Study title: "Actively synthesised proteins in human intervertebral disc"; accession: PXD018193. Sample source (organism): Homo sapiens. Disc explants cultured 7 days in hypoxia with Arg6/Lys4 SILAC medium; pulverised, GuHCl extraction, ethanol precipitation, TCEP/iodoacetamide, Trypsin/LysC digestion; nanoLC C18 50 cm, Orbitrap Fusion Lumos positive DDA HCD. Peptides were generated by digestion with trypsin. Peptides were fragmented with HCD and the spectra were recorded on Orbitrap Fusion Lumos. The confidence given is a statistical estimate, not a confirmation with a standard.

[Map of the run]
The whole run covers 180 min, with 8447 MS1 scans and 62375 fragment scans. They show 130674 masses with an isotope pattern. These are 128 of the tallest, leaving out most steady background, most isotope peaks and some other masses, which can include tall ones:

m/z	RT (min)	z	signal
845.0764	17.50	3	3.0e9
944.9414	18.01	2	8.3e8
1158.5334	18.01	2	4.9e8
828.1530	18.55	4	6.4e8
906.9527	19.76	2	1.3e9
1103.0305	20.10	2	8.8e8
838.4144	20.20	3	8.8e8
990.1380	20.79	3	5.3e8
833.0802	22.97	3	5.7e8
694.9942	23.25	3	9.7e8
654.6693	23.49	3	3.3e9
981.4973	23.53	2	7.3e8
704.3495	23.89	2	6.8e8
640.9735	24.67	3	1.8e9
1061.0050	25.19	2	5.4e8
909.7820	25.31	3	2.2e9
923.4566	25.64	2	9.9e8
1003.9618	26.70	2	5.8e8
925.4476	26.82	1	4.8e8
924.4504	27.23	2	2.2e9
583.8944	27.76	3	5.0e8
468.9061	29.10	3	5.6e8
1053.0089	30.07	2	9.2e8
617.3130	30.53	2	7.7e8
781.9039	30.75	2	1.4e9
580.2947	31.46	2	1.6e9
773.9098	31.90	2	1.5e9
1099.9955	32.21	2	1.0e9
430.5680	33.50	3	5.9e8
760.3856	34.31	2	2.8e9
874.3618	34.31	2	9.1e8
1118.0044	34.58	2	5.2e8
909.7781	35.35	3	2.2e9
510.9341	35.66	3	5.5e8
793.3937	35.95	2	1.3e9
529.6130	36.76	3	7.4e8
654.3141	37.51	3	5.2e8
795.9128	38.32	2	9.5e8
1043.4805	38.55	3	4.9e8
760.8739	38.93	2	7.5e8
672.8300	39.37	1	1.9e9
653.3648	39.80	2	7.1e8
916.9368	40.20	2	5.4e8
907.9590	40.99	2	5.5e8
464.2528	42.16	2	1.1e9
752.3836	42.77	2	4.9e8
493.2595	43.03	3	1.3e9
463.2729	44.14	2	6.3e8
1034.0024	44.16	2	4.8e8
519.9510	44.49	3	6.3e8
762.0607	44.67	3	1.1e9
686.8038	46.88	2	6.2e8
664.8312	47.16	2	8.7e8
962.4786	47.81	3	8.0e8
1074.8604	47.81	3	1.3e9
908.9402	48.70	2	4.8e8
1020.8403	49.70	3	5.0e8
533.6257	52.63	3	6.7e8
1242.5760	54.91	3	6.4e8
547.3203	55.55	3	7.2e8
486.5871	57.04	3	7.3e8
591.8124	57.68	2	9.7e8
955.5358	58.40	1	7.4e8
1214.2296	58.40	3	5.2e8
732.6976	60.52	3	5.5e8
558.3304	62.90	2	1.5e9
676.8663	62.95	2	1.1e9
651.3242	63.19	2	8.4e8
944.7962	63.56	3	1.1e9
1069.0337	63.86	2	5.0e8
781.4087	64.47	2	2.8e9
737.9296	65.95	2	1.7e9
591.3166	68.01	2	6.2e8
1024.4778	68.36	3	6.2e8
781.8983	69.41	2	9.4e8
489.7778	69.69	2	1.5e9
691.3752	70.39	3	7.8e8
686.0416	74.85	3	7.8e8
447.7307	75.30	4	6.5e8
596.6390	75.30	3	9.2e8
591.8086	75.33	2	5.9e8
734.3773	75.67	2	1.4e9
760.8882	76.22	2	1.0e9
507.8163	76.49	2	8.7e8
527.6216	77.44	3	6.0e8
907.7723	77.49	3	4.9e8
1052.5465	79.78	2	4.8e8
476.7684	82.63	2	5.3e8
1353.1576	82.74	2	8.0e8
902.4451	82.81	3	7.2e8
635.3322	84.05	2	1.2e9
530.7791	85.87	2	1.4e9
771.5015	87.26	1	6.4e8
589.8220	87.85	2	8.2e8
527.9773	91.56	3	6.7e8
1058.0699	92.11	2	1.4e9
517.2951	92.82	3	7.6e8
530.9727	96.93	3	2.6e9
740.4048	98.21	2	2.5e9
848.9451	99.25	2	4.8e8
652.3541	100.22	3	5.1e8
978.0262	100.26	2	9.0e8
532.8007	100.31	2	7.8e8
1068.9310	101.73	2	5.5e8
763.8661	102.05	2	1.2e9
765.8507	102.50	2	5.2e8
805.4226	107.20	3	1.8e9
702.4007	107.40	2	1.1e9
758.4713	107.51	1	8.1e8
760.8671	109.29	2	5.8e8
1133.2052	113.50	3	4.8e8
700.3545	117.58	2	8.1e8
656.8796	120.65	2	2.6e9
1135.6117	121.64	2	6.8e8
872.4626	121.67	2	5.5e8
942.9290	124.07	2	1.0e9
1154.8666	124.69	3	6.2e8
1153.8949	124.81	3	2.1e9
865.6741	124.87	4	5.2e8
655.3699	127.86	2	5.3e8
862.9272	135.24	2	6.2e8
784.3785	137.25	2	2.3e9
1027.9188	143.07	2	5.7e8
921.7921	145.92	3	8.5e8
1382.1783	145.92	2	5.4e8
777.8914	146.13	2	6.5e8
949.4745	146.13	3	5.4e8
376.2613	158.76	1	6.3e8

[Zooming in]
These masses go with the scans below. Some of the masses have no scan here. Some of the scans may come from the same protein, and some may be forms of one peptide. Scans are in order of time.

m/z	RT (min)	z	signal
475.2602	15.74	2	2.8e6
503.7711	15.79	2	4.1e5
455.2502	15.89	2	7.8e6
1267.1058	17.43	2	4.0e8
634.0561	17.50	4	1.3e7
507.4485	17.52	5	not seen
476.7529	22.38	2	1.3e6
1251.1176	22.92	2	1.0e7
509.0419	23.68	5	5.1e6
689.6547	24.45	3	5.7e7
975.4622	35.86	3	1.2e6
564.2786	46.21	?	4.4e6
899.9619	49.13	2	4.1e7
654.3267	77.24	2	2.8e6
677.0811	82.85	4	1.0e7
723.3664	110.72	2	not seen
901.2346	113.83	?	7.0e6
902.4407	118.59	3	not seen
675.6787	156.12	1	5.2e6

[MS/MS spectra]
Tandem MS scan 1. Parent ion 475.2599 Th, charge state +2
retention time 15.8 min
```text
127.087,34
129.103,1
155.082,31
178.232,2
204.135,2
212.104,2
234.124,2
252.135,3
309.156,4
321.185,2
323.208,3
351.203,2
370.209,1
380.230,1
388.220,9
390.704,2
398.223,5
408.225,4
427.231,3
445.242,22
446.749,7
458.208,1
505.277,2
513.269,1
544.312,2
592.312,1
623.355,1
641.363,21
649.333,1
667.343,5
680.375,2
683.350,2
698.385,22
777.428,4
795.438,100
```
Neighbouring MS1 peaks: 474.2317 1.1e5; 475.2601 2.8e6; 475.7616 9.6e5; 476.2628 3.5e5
Peak annotations: 204.135: y2 +GK, 388.220: y4 +PS, 445.242: y5 +G, 544.312: y6 +V, 641.363: y7 +P, 321.185: y7^2+, 698.385: y8 +G, 795.438: y9 +P, 398.223: y9^2+, 446.749: y10^2+ +P, 155.082: b2 +GP, 252.135: b3 +P, 309.156: b4 +G, 505.277: b6 +PV, 129.103: y1-H2O, 370.209: y4-H2O, 427.231: y5-H2O, 623.355: y7-H2O, 680.375: y8-H2O, 777.428: y9-H2O, 234.124: b3-H2O, 127.087: a2, 351.203: PGPV internal, 408.225: PGPVG internal
Ranking:
1) GPPGPVGPSGK: 99%

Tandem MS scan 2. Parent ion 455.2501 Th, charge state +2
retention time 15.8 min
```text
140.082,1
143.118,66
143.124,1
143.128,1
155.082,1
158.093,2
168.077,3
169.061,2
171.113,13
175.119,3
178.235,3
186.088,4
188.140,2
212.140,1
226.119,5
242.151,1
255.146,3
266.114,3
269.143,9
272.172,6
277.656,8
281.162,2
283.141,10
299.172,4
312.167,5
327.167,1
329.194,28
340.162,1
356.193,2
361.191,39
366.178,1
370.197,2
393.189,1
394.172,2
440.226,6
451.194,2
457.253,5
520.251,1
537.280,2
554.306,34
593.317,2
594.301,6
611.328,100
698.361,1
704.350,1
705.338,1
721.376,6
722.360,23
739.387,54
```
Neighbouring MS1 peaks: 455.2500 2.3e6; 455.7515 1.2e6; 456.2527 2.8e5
Peak annotations: 175.119: y1 +R, 272.172: y2 +P, 329.194: y3 +G, 457.253: y4 +Q, 554.306: y5 +P, 277.656: y5^2+, 611.328: y6 +G, 739.387: y7 +Q, 370.197: y7^2+, 171.113: b2 +GI, 299.172: b3 +Q, 356.193: b4 +G, 158.093: y1-NH3, 255.146: y2-NH3, 312.167: y3-NH3, 440.226: y4-NH3, 537.280: y5-NH3, 269.143: y5-NH3^2+, 594.301: y6-NH3, 722.360: y7-NH3, 281.162: b3-H2O, 143.118: a2, 155.082: GP internal, 186.088: QG internal, 226.119: PQ internal, 242.151: IQ internal, 283.141: QGP internal, 340.162: GPQG internal
Ranking:
1) GIQGPQGPR: 99%

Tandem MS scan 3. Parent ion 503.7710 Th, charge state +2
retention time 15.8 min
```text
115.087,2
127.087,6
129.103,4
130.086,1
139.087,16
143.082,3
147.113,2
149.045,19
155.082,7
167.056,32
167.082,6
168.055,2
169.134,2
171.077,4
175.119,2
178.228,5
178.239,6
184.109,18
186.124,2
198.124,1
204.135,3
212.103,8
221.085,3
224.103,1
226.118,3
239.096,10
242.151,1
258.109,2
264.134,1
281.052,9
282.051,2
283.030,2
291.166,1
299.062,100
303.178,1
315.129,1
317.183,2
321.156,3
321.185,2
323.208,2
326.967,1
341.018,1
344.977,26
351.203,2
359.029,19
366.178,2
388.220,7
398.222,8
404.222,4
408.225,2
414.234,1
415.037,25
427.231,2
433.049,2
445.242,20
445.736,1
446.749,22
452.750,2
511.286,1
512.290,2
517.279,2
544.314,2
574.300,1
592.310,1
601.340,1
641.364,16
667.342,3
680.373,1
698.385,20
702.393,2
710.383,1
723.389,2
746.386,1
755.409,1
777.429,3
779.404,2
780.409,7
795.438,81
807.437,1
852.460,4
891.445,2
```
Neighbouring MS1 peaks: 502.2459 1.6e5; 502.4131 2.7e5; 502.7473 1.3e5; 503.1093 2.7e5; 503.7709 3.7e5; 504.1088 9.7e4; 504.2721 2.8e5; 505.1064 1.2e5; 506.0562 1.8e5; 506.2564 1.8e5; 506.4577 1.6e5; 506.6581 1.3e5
Against scan 1, this peptide measures about 57.02 Da heavier. The peaks in common include that scan's y5, y6, y7, y7^2+, y8, y9, y9^2+ and y10^2+. Shifted by that mass: scan 1's b2 to 212.103, b4 to 366.178.
Peak annotations: 147.113: y1 +K, 204.135: y2 +G, 291.166: y3 +S, 388.220: y4 +P, 445.242: y5 +G, 544.314: y6 +V, 641.364: y7 +P, 321.185: y7^2+, 698.385: y8 +G, 795.438: y9 +P, 398.222: y9^2+, 446.749: y10^2+ +P, 212.103: b2 +(cam)-GP, 366.178: b4 +PG, 129.103: y1-H2O, 130.086: y1-NH3, 186.124: y2-H2O, 427.231: y5-H2O, 680.373: y8-H2O, 777.429: y9-H2O, 184.109: a2, 351.203: PGPV internal, 408.225: PGPVG internal
Ranking:
1) (cam)-GPPGPVGPSGK: 85%

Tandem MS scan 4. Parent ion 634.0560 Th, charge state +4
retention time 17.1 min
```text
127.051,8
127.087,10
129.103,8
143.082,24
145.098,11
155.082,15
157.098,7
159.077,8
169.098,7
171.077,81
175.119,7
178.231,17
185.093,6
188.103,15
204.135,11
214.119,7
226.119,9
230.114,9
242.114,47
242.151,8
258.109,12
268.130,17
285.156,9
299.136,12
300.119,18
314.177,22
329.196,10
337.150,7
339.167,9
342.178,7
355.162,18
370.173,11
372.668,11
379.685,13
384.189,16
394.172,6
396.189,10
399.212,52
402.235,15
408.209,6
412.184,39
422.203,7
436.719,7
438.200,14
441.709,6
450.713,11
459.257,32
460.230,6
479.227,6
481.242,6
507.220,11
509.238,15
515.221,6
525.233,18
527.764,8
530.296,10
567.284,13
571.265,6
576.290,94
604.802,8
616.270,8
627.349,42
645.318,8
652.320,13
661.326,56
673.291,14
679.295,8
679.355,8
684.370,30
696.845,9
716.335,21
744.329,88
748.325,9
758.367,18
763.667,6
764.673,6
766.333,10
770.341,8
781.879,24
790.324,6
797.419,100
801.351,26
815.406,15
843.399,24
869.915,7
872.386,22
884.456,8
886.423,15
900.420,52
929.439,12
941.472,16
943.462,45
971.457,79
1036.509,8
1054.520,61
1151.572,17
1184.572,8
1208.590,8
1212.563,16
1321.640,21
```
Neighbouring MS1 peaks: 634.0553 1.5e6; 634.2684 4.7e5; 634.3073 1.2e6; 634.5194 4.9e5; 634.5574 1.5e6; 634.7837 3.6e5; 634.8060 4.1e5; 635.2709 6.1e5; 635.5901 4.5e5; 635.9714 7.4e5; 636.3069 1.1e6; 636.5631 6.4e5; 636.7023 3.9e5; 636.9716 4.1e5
Peak annotations: 204.135: y2 +GK, 402.235: y4 +PT, 459.257: y5 +G, 530.296: y6 +A, 627.349: y7 +P, 314.177: y7^2+, 684.370: y8 +G, 797.419: y9 +P(ox), 399.212: y9^2+, 884.456: y10 +S, 941.472: y11 +G, 1054.520: y12 +P(ox), 527.764: y12^2+, 1151.572: y13 +P, 576.290: y13^2+, 1208.590: y14 +G, 604.802: y14^2+, 1321.640: y15 +P(ox), 661.326: y15^2+, 696.845: y16^2+ +A, 781.879: y18^2+ +P(ox)G, 515.221: b5, 616.270: b6 +T, 673.291: b7 +G, 337.150: b7^2+, 744.329: b8 +A, 372.668: b8^2+, 843.399: b9 +V, 422.203: b9^2+, 900.420: b10 +G, 450.713: b10^2+, 971.457: b11 +A, 571.265: b13^2+ +P(ox)G, 1212.563: b14 +A, 129.103: y1-H2O, 1036.509: y12-H2O, 567.284: y13-H2O^2+, 652.320: y15-H2O^2+, 441.709: b10-H2O^2+, 716.335: a8, 815.406: a9, 943.462: a11, 1184.572: a14, 127.087: GP-CO internal, 143.082: P(ox)G-CO internal, 155.082: GP internal, 157.098: VG internal, 159.077: TG internal, 169.098: PA internal, 171.077: P(ox)G internal, 185.093: AP(ox) internal, 226.119: GPA internal, 230.114: TGA internal, 242.114: GAP(ox) internal, 258.109: P(ox)GS internal, 268.130: P(ox)GP internal, 285.156: GAVG internal, 299.136: GAP(ox)G internal, 339.167: AP(ox)GP internal, 355.162: P(ox)GAP(ox) internal, 396.189: P(ox)GPAG internal, 412.184: P(ox)GAP(ox)G internal, 438.200: P(ox)GPP(ox)G internal, 481.242: PAGPTG internal, 509.238: P(ox)GAP(ox)GP internal, 525.233: P(ox)GPP(ox)GS internal
Ranking:
1) GDRGETGAVGAP(ox)GAP(ox)GPP(ox)GSP(ox)GPAGPTGK: 75%

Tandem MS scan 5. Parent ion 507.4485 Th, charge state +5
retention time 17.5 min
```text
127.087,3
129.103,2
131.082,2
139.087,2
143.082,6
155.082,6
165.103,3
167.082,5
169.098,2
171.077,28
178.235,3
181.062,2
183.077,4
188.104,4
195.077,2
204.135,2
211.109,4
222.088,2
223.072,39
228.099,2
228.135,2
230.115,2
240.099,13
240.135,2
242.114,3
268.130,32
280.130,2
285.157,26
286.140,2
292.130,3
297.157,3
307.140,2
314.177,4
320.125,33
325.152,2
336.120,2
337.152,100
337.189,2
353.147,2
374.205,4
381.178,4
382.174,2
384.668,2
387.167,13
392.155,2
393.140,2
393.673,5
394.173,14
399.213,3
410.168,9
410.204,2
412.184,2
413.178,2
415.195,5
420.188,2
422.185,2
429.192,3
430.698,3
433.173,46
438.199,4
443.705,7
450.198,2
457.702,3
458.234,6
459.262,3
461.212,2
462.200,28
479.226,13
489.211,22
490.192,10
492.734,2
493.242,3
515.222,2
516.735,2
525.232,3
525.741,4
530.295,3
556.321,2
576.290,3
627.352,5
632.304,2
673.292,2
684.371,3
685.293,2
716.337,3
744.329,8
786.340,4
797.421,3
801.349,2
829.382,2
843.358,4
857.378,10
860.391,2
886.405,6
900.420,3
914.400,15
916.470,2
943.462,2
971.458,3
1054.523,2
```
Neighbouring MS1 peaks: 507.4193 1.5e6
Peak annotations: 204.135: y2 +GK, 459.262: y5 +GPT, 530.295: y6 +A, 627.352: y7 +P, 314.177: y7^2+, 684.371: y8 +G, 797.421: y9 +P(ox), 399.213: y9^2+, 1054.523: y12 +P(ox)GS, 576.290: y13^2+ +P, 515.222: b5, 673.292: b7 +TG, 337.152: b7^2+, 744.329: b8 +A, 900.420: b10 +VG, 971.458: b11 +A, 129.103: y1-H2O, 860.391: b20-NH3^2+, 716.337: a8, 943.462: a11, 228.135: GAV internal, 230.115: TGA internal, 242.114: GAP(ox) internal, 268.130: P(ox)GP internal, 285.157: GAVG internal, 325.152: GPP(ox)G internal, 381.178: P(ox)GPP(ox) internal, 412.184: P(ox)GAP(ox)G internal, 438.199: P(ox)GPP(ox)G internal, 493.242: P(ox)GPAGP internal, 525.232: P(ox)GPP(ox)GS internal
Ranking:
1) GDRGETGAVGAP(ox)GAP(ox)GPP(ox)GSP(ox)GPAGPTGK: 35%

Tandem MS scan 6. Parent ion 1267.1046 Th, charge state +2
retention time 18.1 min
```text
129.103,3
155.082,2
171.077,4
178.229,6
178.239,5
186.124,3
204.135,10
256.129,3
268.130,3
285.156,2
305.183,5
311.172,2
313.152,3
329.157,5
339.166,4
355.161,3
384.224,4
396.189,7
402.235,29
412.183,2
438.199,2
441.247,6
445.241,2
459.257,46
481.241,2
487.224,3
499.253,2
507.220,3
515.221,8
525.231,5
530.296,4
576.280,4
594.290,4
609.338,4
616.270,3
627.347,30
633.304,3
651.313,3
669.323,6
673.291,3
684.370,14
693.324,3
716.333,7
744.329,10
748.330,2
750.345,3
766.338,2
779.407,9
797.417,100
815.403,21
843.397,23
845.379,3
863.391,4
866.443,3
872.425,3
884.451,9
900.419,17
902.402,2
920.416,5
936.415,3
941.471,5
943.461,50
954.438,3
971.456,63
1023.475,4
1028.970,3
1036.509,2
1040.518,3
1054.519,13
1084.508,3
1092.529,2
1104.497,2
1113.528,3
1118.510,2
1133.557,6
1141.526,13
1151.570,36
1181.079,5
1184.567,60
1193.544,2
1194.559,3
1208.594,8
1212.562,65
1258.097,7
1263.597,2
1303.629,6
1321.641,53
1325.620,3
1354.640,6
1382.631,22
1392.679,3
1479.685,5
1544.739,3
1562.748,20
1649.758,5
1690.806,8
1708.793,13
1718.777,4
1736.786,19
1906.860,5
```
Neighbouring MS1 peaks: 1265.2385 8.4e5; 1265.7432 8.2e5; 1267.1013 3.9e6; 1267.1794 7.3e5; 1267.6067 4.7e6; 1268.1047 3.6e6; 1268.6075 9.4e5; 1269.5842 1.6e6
Peak annotations: 204.135: y2 +GK, 305.183: y3 +T, 402.235: y4 +P, 459.257: y5 +G, 530.296: y6 +A, 627.347: y7 +P, 684.370: y8 +G, 797.417: y9 +P(ox), 884.451: y10 +S, 941.471: y11 +G, 1054.519: y12 +P(ox), 1151.570: y13 +P, 1208.594: y14 +G, 1321.641: y15 +P(ox), 1392.679: y16 +A, 1562.748: y18 +P(ox)G, 1690.806: y20 +GA, 1181.079: y27^2+, 329.157: b3 +GDR, 515.221: b5 +GE, 616.270: b6 +T, 673.291: b7 +G, 744.329: b8 +A, 843.397: b9 +V, 900.419: b10 +G, 971.456: b11 +A, 1084.508: b12 +P(ox), 1141.526: b13 +G, 1212.562: b14 +A, 1325.620: b15 +P(ox), 1382.631: b16 +G, 1479.685: b17 +P, 1649.758: b19 +P(ox)G, 1736.786: b20 +S, 1906.860: b22 +P(ox)G, 129.103: y1-H2O, 186.124: y2-H2O, 384.224: y4-H2O, 441.247: y5-H2O, 609.338: y7-H2O, 779.407: y9-H2O, 866.443: y10-H2O, 1036.509: y12-H2O, 1133.557: y13-H2O, 1303.629: y15-H2O, 1544.739: y18-H2O, 954.438: b11-NH3, 1194.559: b14-H2O, 1718.777: b20-H2O, 1028.970: b24-H2O^2+, 487.224: a5, 716.333: a8, 815.403: a9, 872.425: a10, 943.461: a11, 1113.528: a13, 1184.567: a14, 1354.640: a16, 1708.793: a20, 1258.097: parent-H2O^2+, 155.082: GP internal, 171.077: P(ox)G internal, 256.129: GPT internal, 268.130: P(ox)GP internal, 285.156: GAVG internal, 313.152: AP(ox)GA internal, 339.166: AP(ox)GP internal, 355.161: P(ox)GAP(ox) internal, 396.189: P(ox)GPAG internal, 412.183: P(ox)GAP(ox)G internal, 438.199: P(ox)GPP(ox)G internal, 481.241: PAGPTG internal, 525.231: P(ox)GPP(ox)GS internal
Ranking:
1) GDRGETGAVGAP(ox)GAP(ox)GPP(ox)GSP(ox)GPAGPTGK: 90%

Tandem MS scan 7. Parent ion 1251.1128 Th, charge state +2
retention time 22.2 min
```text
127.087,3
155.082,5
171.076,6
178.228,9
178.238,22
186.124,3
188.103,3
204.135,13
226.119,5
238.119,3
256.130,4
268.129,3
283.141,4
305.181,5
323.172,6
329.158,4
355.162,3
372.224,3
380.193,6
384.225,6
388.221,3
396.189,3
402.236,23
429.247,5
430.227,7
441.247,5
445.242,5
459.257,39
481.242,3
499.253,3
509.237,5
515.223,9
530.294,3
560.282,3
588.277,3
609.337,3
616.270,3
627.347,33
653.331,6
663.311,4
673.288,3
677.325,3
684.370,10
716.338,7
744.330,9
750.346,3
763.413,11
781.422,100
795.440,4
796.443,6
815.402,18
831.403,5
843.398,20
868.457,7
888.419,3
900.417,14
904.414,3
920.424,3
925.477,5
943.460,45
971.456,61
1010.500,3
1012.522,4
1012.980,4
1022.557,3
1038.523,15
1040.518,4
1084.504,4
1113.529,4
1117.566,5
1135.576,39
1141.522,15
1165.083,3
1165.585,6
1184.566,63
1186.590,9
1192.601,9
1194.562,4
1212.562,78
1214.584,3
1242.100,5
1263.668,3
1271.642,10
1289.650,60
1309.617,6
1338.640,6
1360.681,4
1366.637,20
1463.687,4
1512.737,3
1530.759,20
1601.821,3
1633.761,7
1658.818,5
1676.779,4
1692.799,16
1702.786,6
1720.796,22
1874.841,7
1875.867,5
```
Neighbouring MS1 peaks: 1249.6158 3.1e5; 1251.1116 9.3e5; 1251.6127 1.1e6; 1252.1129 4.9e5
Relative to scan 6, the neutral mass is about 31.98 Da lighter. Recurring here: scan 6's b14, y2, y3, y4, y5, y6, y7 and y8. Shifted by that mass, divided by the ion's charge: that scan's y15 to 1289.650, y16 to 1360.681, y18 to 1530.759, y20 to 1658.818, y27^2+ to 1165.083.
Peak annotations: 204.135: y2 +GK, 305.181: y3 +T, 402.236: y4 +P, 459.257: y5 +G, 530.294: y6 +A, 627.347: y7 +P, 684.370: y8 +G, 781.422: y9 +P, 868.457: y10 +S, 925.477: y11 +G, 1038.523: y12 +P(ox), 1135.576: y13 +P, 1192.601: y14 +G, 1289.650: y15 +P, 1360.681: y16 +A, 1530.759: y18 +P(ox)G, 1658.818: y20 +GA, 1165.083: y27^2+, 329.158: b3 +GDR, 515.223: b5 +GE, 616.270: b6 +T, 673.288: b7 +G, 744.330: b8 +A, 843.398: b9 +V, 900.417: b10 +G, 971.456: b11 +A, 1084.504: b12 +P(ox), 1141.522: b13 +G, 1212.562: b14 +A, 1309.617: b15 +P, 1366.637: b16 +G, 1463.687: b17 +P, 1633.761: b19 +P(ox)G, 1720.796: b20 +S, 186.124: y2-H2O, 384.225: y4-H2O, 441.247: y5-H2O, 609.337: y7-H2O, 763.413: y9-H2O, 1117.566: y13-H2O, 1271.642: y15-H2O, 1512.737: y18-H2O, 1194.562: b14-H2O, 1702.786: b20-H2O, 1012.980: b24-H2O^2+, 588.277: a6, 716.338: a8, 815.402: a9, 943.460: a11, 1113.529: a13, 1184.566: a14, 1338.640: a16, 1692.799: a20, 1242.100: parent-H2O^2+, 127.087: PG-CO internal, 155.082: PG internal, 171.076: P(ox)G internal, 226.119: GAP internal, 238.119: GPT-H2O internal, 256.130: GPT internal, 268.129: GPP(ox) internal, 283.141: GAPG internal, 323.172: APGP internal, 355.162: PP(ox)GS internal, 380.193: PGPAG internal, 396.189: P(ox)GAPG internal, 481.242: PAGPTG internal, 509.237: PGPP(ox)GS internal, 1165.585: y27^2+ iso1
Ranking:
1) GDRGETGAVGAP(ox)GAPGPP(ox)GSPGPAGPTGK: 90%

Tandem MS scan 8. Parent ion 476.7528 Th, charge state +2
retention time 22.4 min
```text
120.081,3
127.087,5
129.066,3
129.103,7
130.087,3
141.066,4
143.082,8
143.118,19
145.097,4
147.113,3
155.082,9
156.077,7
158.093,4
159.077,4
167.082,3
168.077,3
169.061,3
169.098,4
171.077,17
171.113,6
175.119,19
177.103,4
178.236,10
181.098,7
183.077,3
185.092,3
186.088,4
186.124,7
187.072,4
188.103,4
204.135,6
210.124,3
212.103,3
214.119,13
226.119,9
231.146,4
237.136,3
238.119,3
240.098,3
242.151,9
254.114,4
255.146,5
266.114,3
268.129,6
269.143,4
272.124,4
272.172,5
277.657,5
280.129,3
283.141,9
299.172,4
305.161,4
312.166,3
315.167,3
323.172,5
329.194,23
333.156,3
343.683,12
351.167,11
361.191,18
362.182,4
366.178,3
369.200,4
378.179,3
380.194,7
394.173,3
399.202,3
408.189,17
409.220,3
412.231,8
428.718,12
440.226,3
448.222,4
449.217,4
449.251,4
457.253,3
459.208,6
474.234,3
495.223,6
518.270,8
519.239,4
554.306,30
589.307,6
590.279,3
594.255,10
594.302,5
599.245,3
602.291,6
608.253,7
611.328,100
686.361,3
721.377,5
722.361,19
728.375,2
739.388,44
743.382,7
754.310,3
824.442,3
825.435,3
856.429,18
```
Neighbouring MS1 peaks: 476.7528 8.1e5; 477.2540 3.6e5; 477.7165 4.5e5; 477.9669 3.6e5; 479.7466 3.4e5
Against scan 2, this peptide measures about 43.01 Da heavier. Recurring here: scan 2's y1, y2, y3, y4, y5, y5^2+, y6 and y7. Moved by the same mass: that scan's b2 to 214.119, b4 to 399.202.
Peak annotations: 175.119: y1 +R, 272.172: y2 +P, 329.194: y3 +G, 457.253: y4 +Q, 554.306: y5 +P, 277.657: y5^2+, 611.328: y6 +G, 739.388: y7 +Q, 214.119: b2 +(carb)-GI, 399.202: b4 +QG, 158.093: y1-NH3, 255.146: y2-NH3, 312.166: y3-NH3, 440.226: y4-NH3, 269.143: y5-NH3^2+, 594.302: y6-NH3, 722.361: y7-NH3, 186.124: a2, 283.141: QGP internal, 299.172: IQG internal, 380.194: PQGP internal
Ranking:
1) (carb)-GIQGPQGPR: 85%

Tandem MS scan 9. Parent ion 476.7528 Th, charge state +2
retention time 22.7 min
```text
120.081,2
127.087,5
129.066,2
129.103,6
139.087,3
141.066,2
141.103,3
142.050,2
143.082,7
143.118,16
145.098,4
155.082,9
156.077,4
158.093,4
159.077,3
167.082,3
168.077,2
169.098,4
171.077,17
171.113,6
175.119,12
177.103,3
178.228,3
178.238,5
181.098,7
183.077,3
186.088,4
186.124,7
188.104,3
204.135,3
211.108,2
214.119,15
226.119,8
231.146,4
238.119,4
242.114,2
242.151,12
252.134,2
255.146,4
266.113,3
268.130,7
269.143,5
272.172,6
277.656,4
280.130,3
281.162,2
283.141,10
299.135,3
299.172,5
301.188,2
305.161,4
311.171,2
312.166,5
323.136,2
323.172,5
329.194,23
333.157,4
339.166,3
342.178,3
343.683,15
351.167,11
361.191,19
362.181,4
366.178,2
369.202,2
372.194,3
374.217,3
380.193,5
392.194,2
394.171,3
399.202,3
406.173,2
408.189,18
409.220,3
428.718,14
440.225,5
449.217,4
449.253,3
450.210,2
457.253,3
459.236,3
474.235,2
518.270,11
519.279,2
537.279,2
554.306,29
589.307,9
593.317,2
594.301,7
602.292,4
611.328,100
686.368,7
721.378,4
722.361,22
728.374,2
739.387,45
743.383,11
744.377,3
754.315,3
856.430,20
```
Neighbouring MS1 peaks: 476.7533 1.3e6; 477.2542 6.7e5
The same precursor as scan 8 and at about the same time. Recurring here: that scan's y1, y2, y3, y4, y5, y5^2+, y6 and y7.
Peak annotations: 175.119: y1 +R, 272.172: y2 +P, 329.194: y3 +G, 457.253: y4 +Q, 554.306: y5 +P, 277.656: y5^2+, 611.328: y6 +G, 739.387: y7 +Q, 214.119: b2 +(carb)-GI, 342.178: b3 +Q, 399.202: b4 +G, 158.093: y1-NH3, 255.146: y2-NH3, 312.166: y3-NH3, 440.225: y4-NH3, 537.279: y5-NH3, 269.143: y5-NH3^2+, 594.301: y6-NH3, 722.361: y7-NH3, 186.124: a2, 127.087: GP-CO internal, 155.082: GP internal, 186.088: QG internal, 226.119: PQ internal, 242.151: IQ internal, 283.141: QGP internal, 299.172: IQG internal, 380.193: PQGP internal
Ranking:
1) (carb)-GIQGPQGPR: 85%

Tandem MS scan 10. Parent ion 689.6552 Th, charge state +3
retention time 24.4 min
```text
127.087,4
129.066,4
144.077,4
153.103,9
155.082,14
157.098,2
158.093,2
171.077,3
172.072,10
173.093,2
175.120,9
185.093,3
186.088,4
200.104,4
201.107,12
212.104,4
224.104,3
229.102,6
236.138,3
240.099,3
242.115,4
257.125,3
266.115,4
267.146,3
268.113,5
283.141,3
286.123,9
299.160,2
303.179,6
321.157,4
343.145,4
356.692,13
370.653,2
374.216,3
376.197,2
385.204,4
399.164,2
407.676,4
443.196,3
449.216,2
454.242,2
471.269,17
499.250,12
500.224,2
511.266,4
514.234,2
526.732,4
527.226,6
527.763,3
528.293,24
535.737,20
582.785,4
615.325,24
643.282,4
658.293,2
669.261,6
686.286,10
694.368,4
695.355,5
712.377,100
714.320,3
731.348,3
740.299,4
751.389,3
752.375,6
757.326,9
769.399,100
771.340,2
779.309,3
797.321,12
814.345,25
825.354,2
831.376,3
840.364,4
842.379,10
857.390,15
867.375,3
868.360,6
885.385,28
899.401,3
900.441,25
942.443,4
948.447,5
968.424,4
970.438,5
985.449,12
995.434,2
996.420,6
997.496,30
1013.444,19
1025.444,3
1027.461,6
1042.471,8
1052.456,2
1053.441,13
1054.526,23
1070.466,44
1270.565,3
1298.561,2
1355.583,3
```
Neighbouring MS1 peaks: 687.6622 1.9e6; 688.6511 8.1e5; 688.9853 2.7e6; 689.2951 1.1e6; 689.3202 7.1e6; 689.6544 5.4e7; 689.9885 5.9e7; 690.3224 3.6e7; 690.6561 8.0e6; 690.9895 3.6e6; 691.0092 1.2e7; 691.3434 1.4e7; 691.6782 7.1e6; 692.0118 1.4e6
Peak annotations: 175.120: y1 +R, 303.179: y3 +GA, 374.216: y4 +A, 471.269: y5 +P, 236.138: y5^2+, 528.293: y6 +G, 615.325: y7 +S, 712.377: y8 +P, 356.692: y8^2+, 769.399: y9 +G, 385.204: y9^2+, 900.441: y10 +M, 997.496: y11 +P, 499.250: y11^2+, 527.763: y12^2+ +G, 948.447: y21^2+, 172.072: b1 +(carb)-Q, 500.224: b4 +GDR, 686.286: b6 +GE, 757.326: b7 +A, 814.345: b8 +G, 407.676: b8^2+, 885.385: b9 +A, 443.196: b9^2+, 1013.444: b10 +Q, 1070.466: b11 +G, 535.737: b11^2+, 1298.561: b13 +PM, 1355.583: b14 +G, 158.093: y1-NH3, 454.242: y5-NH3, 511.266: y6-NH3, 299.160: y7-H2O^2+, 694.368: y8-H2O, 695.355: y8-NH3, 751.389: y9-H2O, 752.375: y9-NH3, 376.197: y9-H2O^2+, 582.785: y13-H2O^2+, 669.261: b6-NH3, 740.299: b7-NH3, 370.653: b7-NH3^2+, 797.321: b8-NH3, 399.164: b8-NH3^2+, 867.375: b9-H2O, 868.360: b9-NH3, 995.434: b10-H2O, 996.420: b10-NH3, 1052.456: b11-H2O, 1053.441: b11-NH3, 526.732: b11-H2O^2+, 527.226: b11-NH3^2+, 144.077: a1, 658.293: a6, 857.390: a9, 985.449: a10, 1042.471: a11, 1270.565: a13, 127.087: GP-CO internal, 129.066: AG internal, 155.082: GP internal, 157.098: PS-CO internal, 185.093: PS internal, 186.088: QG internal, 200.104: AQ internal, 201.107: PM-CO internal, 224.104: GPS-H2O internal, 229.102: PM internal, 242.115: GPS internal, 257.125: GAQ internal, 283.141: QGP internal, 286.123: GPM internal, 343.145: GPMG internal
Ranking:
1) (carb)-QGDRGEAGAQGPMGPSGPAGAR: 85%

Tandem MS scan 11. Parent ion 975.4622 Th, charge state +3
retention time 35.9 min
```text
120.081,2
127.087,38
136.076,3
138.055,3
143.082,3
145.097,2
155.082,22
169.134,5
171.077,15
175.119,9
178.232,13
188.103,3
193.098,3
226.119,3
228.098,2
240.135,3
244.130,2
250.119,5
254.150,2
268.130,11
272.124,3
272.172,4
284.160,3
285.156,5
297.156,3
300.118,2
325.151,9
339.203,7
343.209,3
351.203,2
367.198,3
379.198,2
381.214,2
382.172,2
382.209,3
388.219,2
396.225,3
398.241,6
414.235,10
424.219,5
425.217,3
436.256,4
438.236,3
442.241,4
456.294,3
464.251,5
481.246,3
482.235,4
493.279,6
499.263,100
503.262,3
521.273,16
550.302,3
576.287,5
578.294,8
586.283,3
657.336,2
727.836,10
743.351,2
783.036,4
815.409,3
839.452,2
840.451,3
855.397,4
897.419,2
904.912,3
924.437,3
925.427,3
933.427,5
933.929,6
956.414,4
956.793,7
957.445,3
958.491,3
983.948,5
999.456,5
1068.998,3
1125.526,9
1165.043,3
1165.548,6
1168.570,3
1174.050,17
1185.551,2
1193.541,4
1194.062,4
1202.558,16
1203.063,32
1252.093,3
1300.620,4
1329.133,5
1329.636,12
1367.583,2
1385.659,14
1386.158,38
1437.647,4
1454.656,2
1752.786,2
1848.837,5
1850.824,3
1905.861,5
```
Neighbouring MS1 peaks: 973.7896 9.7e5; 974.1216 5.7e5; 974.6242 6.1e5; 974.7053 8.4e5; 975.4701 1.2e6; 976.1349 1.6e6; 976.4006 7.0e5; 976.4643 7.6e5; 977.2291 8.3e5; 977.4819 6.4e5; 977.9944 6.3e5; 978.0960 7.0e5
Peak annotations: 175.119: y1 +R, 442.241: y4 +PP(ox)G, 499.263: y5 +G, 855.397: y9, 999.456: y11 +GS, 1454.656: y15, 727.836: y15^2+, 904.912: y19^2+, 933.427: y20^2+ +G, 983.948: y21^2+ +T, 1068.998: y23^2+ +GL, 1125.526: y24^2+ +P(ox), 1174.050: y25^2+ +P, 1202.558: y26^2+ +G, 1252.093: y27^2+ +V, 1300.620: y28^2+ +P, 1329.133: y29^2+ +G, 1385.659: y30^2+ +P(ox), 155.082: b2 +GP, 268.130: b3 +P(ox), 325.151: b4 +G, 521.273: b6 +PV, 578.294: b7 +G, 425.217: y4-NH3, 482.235: y5-NH3, 1437.647: y15-NH3, 1165.043: y25-H2O^2+, 1165.548: y25-NH3^2+, 250.119: b3-H2O, 503.262: b6-H2O, 657.336: b8-H2O, 127.087: a2, 240.135: a3, 297.156: a4, 493.279: a6, 550.302: a7, 143.082: P(ox)G-CO internal, 171.077: P(ox)G internal, 226.119: GPA internal, 254.150: GPV internal, 284.160: P(ox)GL internal, 300.118: GEP(ox) internal, 351.203: PVGP internal, 367.198: P(ox)GPV internal, 381.214: PP(ox)GL internal, 424.219: P(ox)GPVG internal, 464.251: PP(ox)GPV internal, 933.929: y20^2+ iso1, 1203.063: y26^2+ iso1, 1329.636: y29^2+ iso1, 1386.158: y30^2+ iso1
Ranking:
1) GPP(ox)GPVGPP(ox)GLTGPAGEP(ox)GREGSP(ox)GADGPP(ox)GR: 35%

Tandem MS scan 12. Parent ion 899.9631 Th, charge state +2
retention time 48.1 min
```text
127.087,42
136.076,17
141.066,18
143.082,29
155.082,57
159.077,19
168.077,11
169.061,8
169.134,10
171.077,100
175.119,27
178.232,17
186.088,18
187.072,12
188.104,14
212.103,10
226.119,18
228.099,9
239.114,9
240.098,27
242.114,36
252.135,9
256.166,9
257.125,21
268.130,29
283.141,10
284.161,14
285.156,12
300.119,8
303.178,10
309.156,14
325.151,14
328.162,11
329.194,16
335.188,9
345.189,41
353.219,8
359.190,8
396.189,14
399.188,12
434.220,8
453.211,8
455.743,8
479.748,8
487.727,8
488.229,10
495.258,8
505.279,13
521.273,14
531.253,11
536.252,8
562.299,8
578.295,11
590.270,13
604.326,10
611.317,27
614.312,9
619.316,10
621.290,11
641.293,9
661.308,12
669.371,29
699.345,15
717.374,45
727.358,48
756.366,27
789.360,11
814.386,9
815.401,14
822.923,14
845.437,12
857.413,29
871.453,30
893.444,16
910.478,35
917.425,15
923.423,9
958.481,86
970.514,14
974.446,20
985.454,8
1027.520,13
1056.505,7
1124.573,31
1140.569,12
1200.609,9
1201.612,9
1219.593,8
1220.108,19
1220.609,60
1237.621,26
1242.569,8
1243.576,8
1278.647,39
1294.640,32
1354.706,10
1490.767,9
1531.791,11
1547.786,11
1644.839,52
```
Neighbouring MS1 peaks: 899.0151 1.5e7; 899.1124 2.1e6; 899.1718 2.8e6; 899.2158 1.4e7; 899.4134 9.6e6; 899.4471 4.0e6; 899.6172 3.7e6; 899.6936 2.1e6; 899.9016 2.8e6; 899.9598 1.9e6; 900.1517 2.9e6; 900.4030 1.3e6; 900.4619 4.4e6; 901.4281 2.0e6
Peak annotations: 175.119: y1 +R, 345.189: y3 +P(ox)G, 531.253: y5 +GE, 699.345: y7 +PA, 756.366: y8 +G, 857.413: y9 +T, 1027.520: y11 +GL, 1140.569: y12 +P(ox), 1237.621: y13 +P, 619.316: y13^2+, 1294.640: y14 +G, 1490.767: y16 +PV, 1547.786: y17 +G, 1644.839: y18 +P, 822.923: y18^2+, 871.453: y19^2+ +P, 155.082: b2 +GP, 252.135: b3 +P, 309.156: b4 +G, 505.279: b6 +PV, 562.299: b7 +G, 328.162: y3-NH3, 127.087: a2, 226.119: GPA internal, 268.130: GPP(ox) internal, 283.141: GPAG internal, 284.161: P(ox)GL internal, 300.119: GEP(ox) internal, 325.151: GPP(ox)G internal, 521.273: PVGPP(ox)G internal
Ranking:
1) GPPGPVGPP(ox)GLTGPAGEP(ox)GR: 65%
2) GPPGPVGP(ox)PGLTGPAGEP(ox)GR: 10%
Localization is not certain.

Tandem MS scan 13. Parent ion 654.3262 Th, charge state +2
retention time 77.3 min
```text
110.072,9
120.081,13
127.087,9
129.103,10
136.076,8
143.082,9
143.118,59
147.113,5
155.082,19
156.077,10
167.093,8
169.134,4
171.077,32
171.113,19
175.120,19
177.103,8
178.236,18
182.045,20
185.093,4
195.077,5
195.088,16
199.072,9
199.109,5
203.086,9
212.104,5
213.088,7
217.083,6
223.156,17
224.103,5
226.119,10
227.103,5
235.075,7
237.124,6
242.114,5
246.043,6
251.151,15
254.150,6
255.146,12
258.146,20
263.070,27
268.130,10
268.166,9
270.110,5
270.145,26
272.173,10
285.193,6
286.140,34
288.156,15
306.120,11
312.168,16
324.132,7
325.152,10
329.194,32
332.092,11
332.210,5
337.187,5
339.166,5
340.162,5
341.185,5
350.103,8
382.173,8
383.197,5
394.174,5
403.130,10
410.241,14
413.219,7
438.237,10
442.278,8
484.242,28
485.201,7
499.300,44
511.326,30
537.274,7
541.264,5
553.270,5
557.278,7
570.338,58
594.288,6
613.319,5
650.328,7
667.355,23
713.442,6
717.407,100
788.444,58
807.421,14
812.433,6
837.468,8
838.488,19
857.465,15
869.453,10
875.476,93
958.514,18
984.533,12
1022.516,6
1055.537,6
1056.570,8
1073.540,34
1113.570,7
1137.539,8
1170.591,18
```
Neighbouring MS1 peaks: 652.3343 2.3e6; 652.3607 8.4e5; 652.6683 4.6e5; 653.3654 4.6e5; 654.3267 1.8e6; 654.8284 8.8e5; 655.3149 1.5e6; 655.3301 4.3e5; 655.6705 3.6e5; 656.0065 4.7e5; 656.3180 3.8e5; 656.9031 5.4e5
Peak annotations: 175.120: y1 +R, 272.173: y2 +P, 329.194: y3 +G, 442.278: y4 +L, 499.300: y5 +G, 570.338: y6 +A, 717.407: y7 +F, 788.444: y8 +A, 875.476: y9 +S, 438.237: y9^2+, 1022.516: y10 +M(ox), 1137.539: y11 +D, 171.113: b2 +GI, 286.140: b3 +D, 255.146: y2-NH3, 312.168: y3-NH3, 857.465: y9-H2O, 958.514: y10-CH4SO, 1073.540: y11-CH4SO, 268.130: b3-H2O, 143.118: a2, 258.146: a3, 127.087: GP-CO internal, 155.082: GP internal, 235.075: M(ox)S internal, 263.070: DM(ox) internal, 268.166: LGP internal, 332.092: DM(ox)S-H2O internal, 350.103: DM(ox)S internal, 120.081: immonium F
Ranking:
1) GIDM(ox)SAFAGLGPR: 99%

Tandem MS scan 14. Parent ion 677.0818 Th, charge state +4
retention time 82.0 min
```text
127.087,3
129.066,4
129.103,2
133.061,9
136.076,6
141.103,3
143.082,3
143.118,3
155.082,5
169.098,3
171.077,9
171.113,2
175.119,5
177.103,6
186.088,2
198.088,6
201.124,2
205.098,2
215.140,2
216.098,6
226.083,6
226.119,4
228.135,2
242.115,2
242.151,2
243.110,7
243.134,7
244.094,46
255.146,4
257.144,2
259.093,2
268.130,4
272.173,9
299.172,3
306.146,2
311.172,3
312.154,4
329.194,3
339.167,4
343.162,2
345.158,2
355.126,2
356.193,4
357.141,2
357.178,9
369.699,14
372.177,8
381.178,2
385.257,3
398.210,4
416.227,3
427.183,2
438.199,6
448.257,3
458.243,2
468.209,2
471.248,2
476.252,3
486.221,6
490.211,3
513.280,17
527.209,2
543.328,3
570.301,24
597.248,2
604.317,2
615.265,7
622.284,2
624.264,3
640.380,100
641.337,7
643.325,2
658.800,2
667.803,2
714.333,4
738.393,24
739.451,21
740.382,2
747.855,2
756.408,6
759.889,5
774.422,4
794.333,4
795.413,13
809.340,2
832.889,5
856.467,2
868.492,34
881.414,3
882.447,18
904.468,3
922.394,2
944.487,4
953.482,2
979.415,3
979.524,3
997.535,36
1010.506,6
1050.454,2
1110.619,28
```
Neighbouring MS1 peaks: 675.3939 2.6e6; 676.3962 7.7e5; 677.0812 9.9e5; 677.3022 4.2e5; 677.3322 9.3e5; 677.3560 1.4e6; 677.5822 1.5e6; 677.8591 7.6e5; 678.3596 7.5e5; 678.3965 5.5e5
Peak annotations: 175.119: y1 +R, 272.173: y2 +P, 329.194: y3 +G, 416.227: y4 +S, 513.280: y5 +P, 257.144: y5^2+, 570.301: y6 +G, 641.337: y7 +A, 738.393: y8 +P, 369.699: y8^2+, 795.413: y9 +G, 398.210: y9^2+, 882.447: y10 +S, 953.482: y11 +A, 1010.506: y12 +G, 747.855: y17^2+, 832.889: y19^2+ +P(ox)G, 881.414: y20^2+ +P, 205.098: b2 +GF, 306.146: b3 +T, 476.252: b5 +GL, 604.317: b6 +Q, 774.422: b8 +GL, 944.487: b10 +P(ox)G, 255.146: y2-NH3, 345.158: b4-H2O, 458.243: b5-H2O, 643.325: b7-H2O, 756.408: b8-H2O, 177.103: a2, 448.257: a5, 198.088: GAS-H2O internal, 216.098: GAS internal, 226.119: GPA internal, 242.115: GPS internal, 268.130: P(ox)GP internal, 299.172: GLQ internal, 339.167: PSGP internal, 356.193: GLQG internal, 357.141: PSGD internal, 381.178: P(ox)GPP(ox) internal, 438.199: P(ox)GPP(ox)G internal, 527.209: P(ox)GPSGD internal
Ranking:
1) GFTGLQGLP(ox)GPP(ox)GPSGDQGASGPAGPSGPR: 70%

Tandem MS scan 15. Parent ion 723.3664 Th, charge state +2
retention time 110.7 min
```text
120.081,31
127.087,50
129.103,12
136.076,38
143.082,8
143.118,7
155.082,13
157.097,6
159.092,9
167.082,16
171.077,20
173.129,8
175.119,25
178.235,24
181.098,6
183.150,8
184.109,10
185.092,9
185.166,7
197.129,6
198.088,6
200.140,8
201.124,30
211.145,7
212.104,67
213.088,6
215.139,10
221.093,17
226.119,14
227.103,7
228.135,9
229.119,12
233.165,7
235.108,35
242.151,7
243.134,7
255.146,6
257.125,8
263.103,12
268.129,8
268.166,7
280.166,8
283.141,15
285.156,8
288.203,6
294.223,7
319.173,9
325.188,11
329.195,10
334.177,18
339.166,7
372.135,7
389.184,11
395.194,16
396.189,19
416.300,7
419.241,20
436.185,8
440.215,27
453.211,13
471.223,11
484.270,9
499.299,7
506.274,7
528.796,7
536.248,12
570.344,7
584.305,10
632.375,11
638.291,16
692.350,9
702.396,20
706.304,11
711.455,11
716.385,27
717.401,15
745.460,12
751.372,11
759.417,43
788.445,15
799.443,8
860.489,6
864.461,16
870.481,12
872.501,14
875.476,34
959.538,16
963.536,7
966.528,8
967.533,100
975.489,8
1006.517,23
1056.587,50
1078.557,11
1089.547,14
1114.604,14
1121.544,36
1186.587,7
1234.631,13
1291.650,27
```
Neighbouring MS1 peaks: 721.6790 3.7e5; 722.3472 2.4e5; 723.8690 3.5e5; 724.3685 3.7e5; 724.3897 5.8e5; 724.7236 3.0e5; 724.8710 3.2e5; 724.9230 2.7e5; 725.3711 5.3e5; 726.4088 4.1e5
Relative to scan 13, the neutral mass is about 138.08 Da heavier. Shared peaks include that scan's y1, y3, y5, y7, y8 and y9.
Peak annotations: 175.119: y1 +R, 329.195: y3 +GP, 499.299: y5 +GL, 717.401: y7 +FA, 788.445: y8 +A, 875.476: y9 +S, 1006.517: y10 +M, 1121.544: y11 +D, 1234.631: y12 +I, 1291.650: y13 +G, 155.082: b2 +GP, 212.104: b3 +G, 325.188: b4 +I, 440.215: b5 +D, 255.146: y2-NH3, 127.087: a2, 184.109: a3, 228.135: GLG internal, 242.151: AGL internal, 268.166: PGI internal, 120.081: immonium F
Ranking:
1) GPGIDMSAFAGLGPR: 99%

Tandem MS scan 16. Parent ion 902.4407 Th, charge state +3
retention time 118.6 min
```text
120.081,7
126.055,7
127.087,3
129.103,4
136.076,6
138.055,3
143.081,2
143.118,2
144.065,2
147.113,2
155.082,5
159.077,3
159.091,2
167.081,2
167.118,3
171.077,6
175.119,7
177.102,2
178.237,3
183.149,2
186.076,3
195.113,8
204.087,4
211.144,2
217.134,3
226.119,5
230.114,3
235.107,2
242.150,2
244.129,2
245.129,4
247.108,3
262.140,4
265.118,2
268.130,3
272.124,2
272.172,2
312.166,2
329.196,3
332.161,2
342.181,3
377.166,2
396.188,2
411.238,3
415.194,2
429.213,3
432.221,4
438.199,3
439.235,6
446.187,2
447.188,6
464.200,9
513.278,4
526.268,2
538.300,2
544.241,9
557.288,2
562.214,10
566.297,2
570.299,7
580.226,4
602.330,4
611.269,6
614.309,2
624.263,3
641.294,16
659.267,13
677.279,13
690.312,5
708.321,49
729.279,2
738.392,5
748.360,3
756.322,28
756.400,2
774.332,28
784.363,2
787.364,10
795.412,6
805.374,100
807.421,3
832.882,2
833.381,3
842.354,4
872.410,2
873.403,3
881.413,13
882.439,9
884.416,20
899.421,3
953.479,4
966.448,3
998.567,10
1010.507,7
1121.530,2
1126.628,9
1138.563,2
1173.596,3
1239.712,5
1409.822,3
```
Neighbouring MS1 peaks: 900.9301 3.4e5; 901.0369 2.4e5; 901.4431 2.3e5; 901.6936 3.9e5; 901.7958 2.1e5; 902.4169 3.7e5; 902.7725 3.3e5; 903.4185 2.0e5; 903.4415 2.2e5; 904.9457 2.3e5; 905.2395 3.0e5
Peak annotations: 175.119: y1 +R, 272.172: y2 +P, 329.196: y3 +G, 513.278: y5 +PS, 570.299: y6 +G, 738.392: y8 +PA, 795.412: y9 +G, 882.439: y10 +S, 953.479: y11 +A, 1010.507: y12 +G, 1138.563: y13 +Q, 832.882: y19^2+, 881.413: y20^2+ +P, 966.448: y22^2+ +P(ox)G, 312.166: y3-NH3, 1121.530: y13-NH3, 690.312: y16-H2O^2+, 872.410: y20-H2O^2+, 756.400: b8-H2O, 177.102: a2, 120.081: immonium F, 833.381: y19^2+ iso1
Ranking:
1) GFTGLQGLP(ox)GPP(ox)GPSGDQGASGPAGPSGPR: 60%
2) GFTGLQGLP(ox)GPPGP(ox)SGDQGASGPAGPSGPR: 15%
Localization is not certain.

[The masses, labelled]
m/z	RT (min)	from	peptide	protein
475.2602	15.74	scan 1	GPPGPVGPSGK	COL2A1 (or a close relative)
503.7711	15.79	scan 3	(cam)-GPPGPVGPSGK	COL2A1 (or a close relative)
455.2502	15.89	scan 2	GIQGPQGPR	COL2A1
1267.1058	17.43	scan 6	GDRGETGAVGAP(ox)GAP(ox)GPP(ox)GSP(ox)GPAGPTGK	COL2A1
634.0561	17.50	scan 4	GDRGETGAVGAP(ox)GAP(ox)GPP(ox)GSP(ox)GPAGPTGK (uncertain)	COL2A1, if the peptide is right
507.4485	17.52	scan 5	GDRGETGAVGAP(ox)GAP(ox)GPP(ox)GSP(ox)GPAGPTGK (only a guess)	COL2A1, if the peptide is right
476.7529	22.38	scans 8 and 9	(carb)-GIQGPQGPR	COL2A1
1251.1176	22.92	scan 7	GDRGETGAVGAP(ox)GAPGPP(ox)GSPGPAGPTGK	COL2A1
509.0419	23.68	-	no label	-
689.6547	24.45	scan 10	(carb)-QGDRGEAGAQGPMGPSGPAGAR	COL2A1
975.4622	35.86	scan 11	GPP(ox)GPVGPP(ox)GLTGPAGEP(ox)GREGSP(ox)GADGPP(ox)GR (only a guess)	COL2A1, if the peptide is right
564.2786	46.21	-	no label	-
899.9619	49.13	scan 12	GPPGPVGPP(ox)GLTGPAGEP(ox)GR (uncertain)	COL2A1, if the peptide is right
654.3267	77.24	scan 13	GIDM(ox)SAFAGLGPR	COL2A1
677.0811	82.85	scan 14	GFTGLQGLP(ox)GPP(ox)GPSGDQGASGPAGPSGPR (uncertain)	COL2A1, if the peptide is right
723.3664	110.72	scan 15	GPGIDMSAFAGLGPR	COL2A1
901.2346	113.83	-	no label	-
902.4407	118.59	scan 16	GFTGLQGLP(ox)GPP(ox)GPSGDQGASGPAGPSGPR (uncertain)	COL2A1, if the peptide is right
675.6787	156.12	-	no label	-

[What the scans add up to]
- Scans 1, 2, 3, 6, 7, 8, 9, 10, 13 and 15: 6 peptides of Collagen alpha-1(II) chain (COL2A1, P02458). These scans cover residues 1056-1115, 1164-1174 and 1215-1229 of its 1487 residues. 1 of the peptides could also come from a close relative. Scans 4, 5, 11, 12, 14 and 16 may belong here too.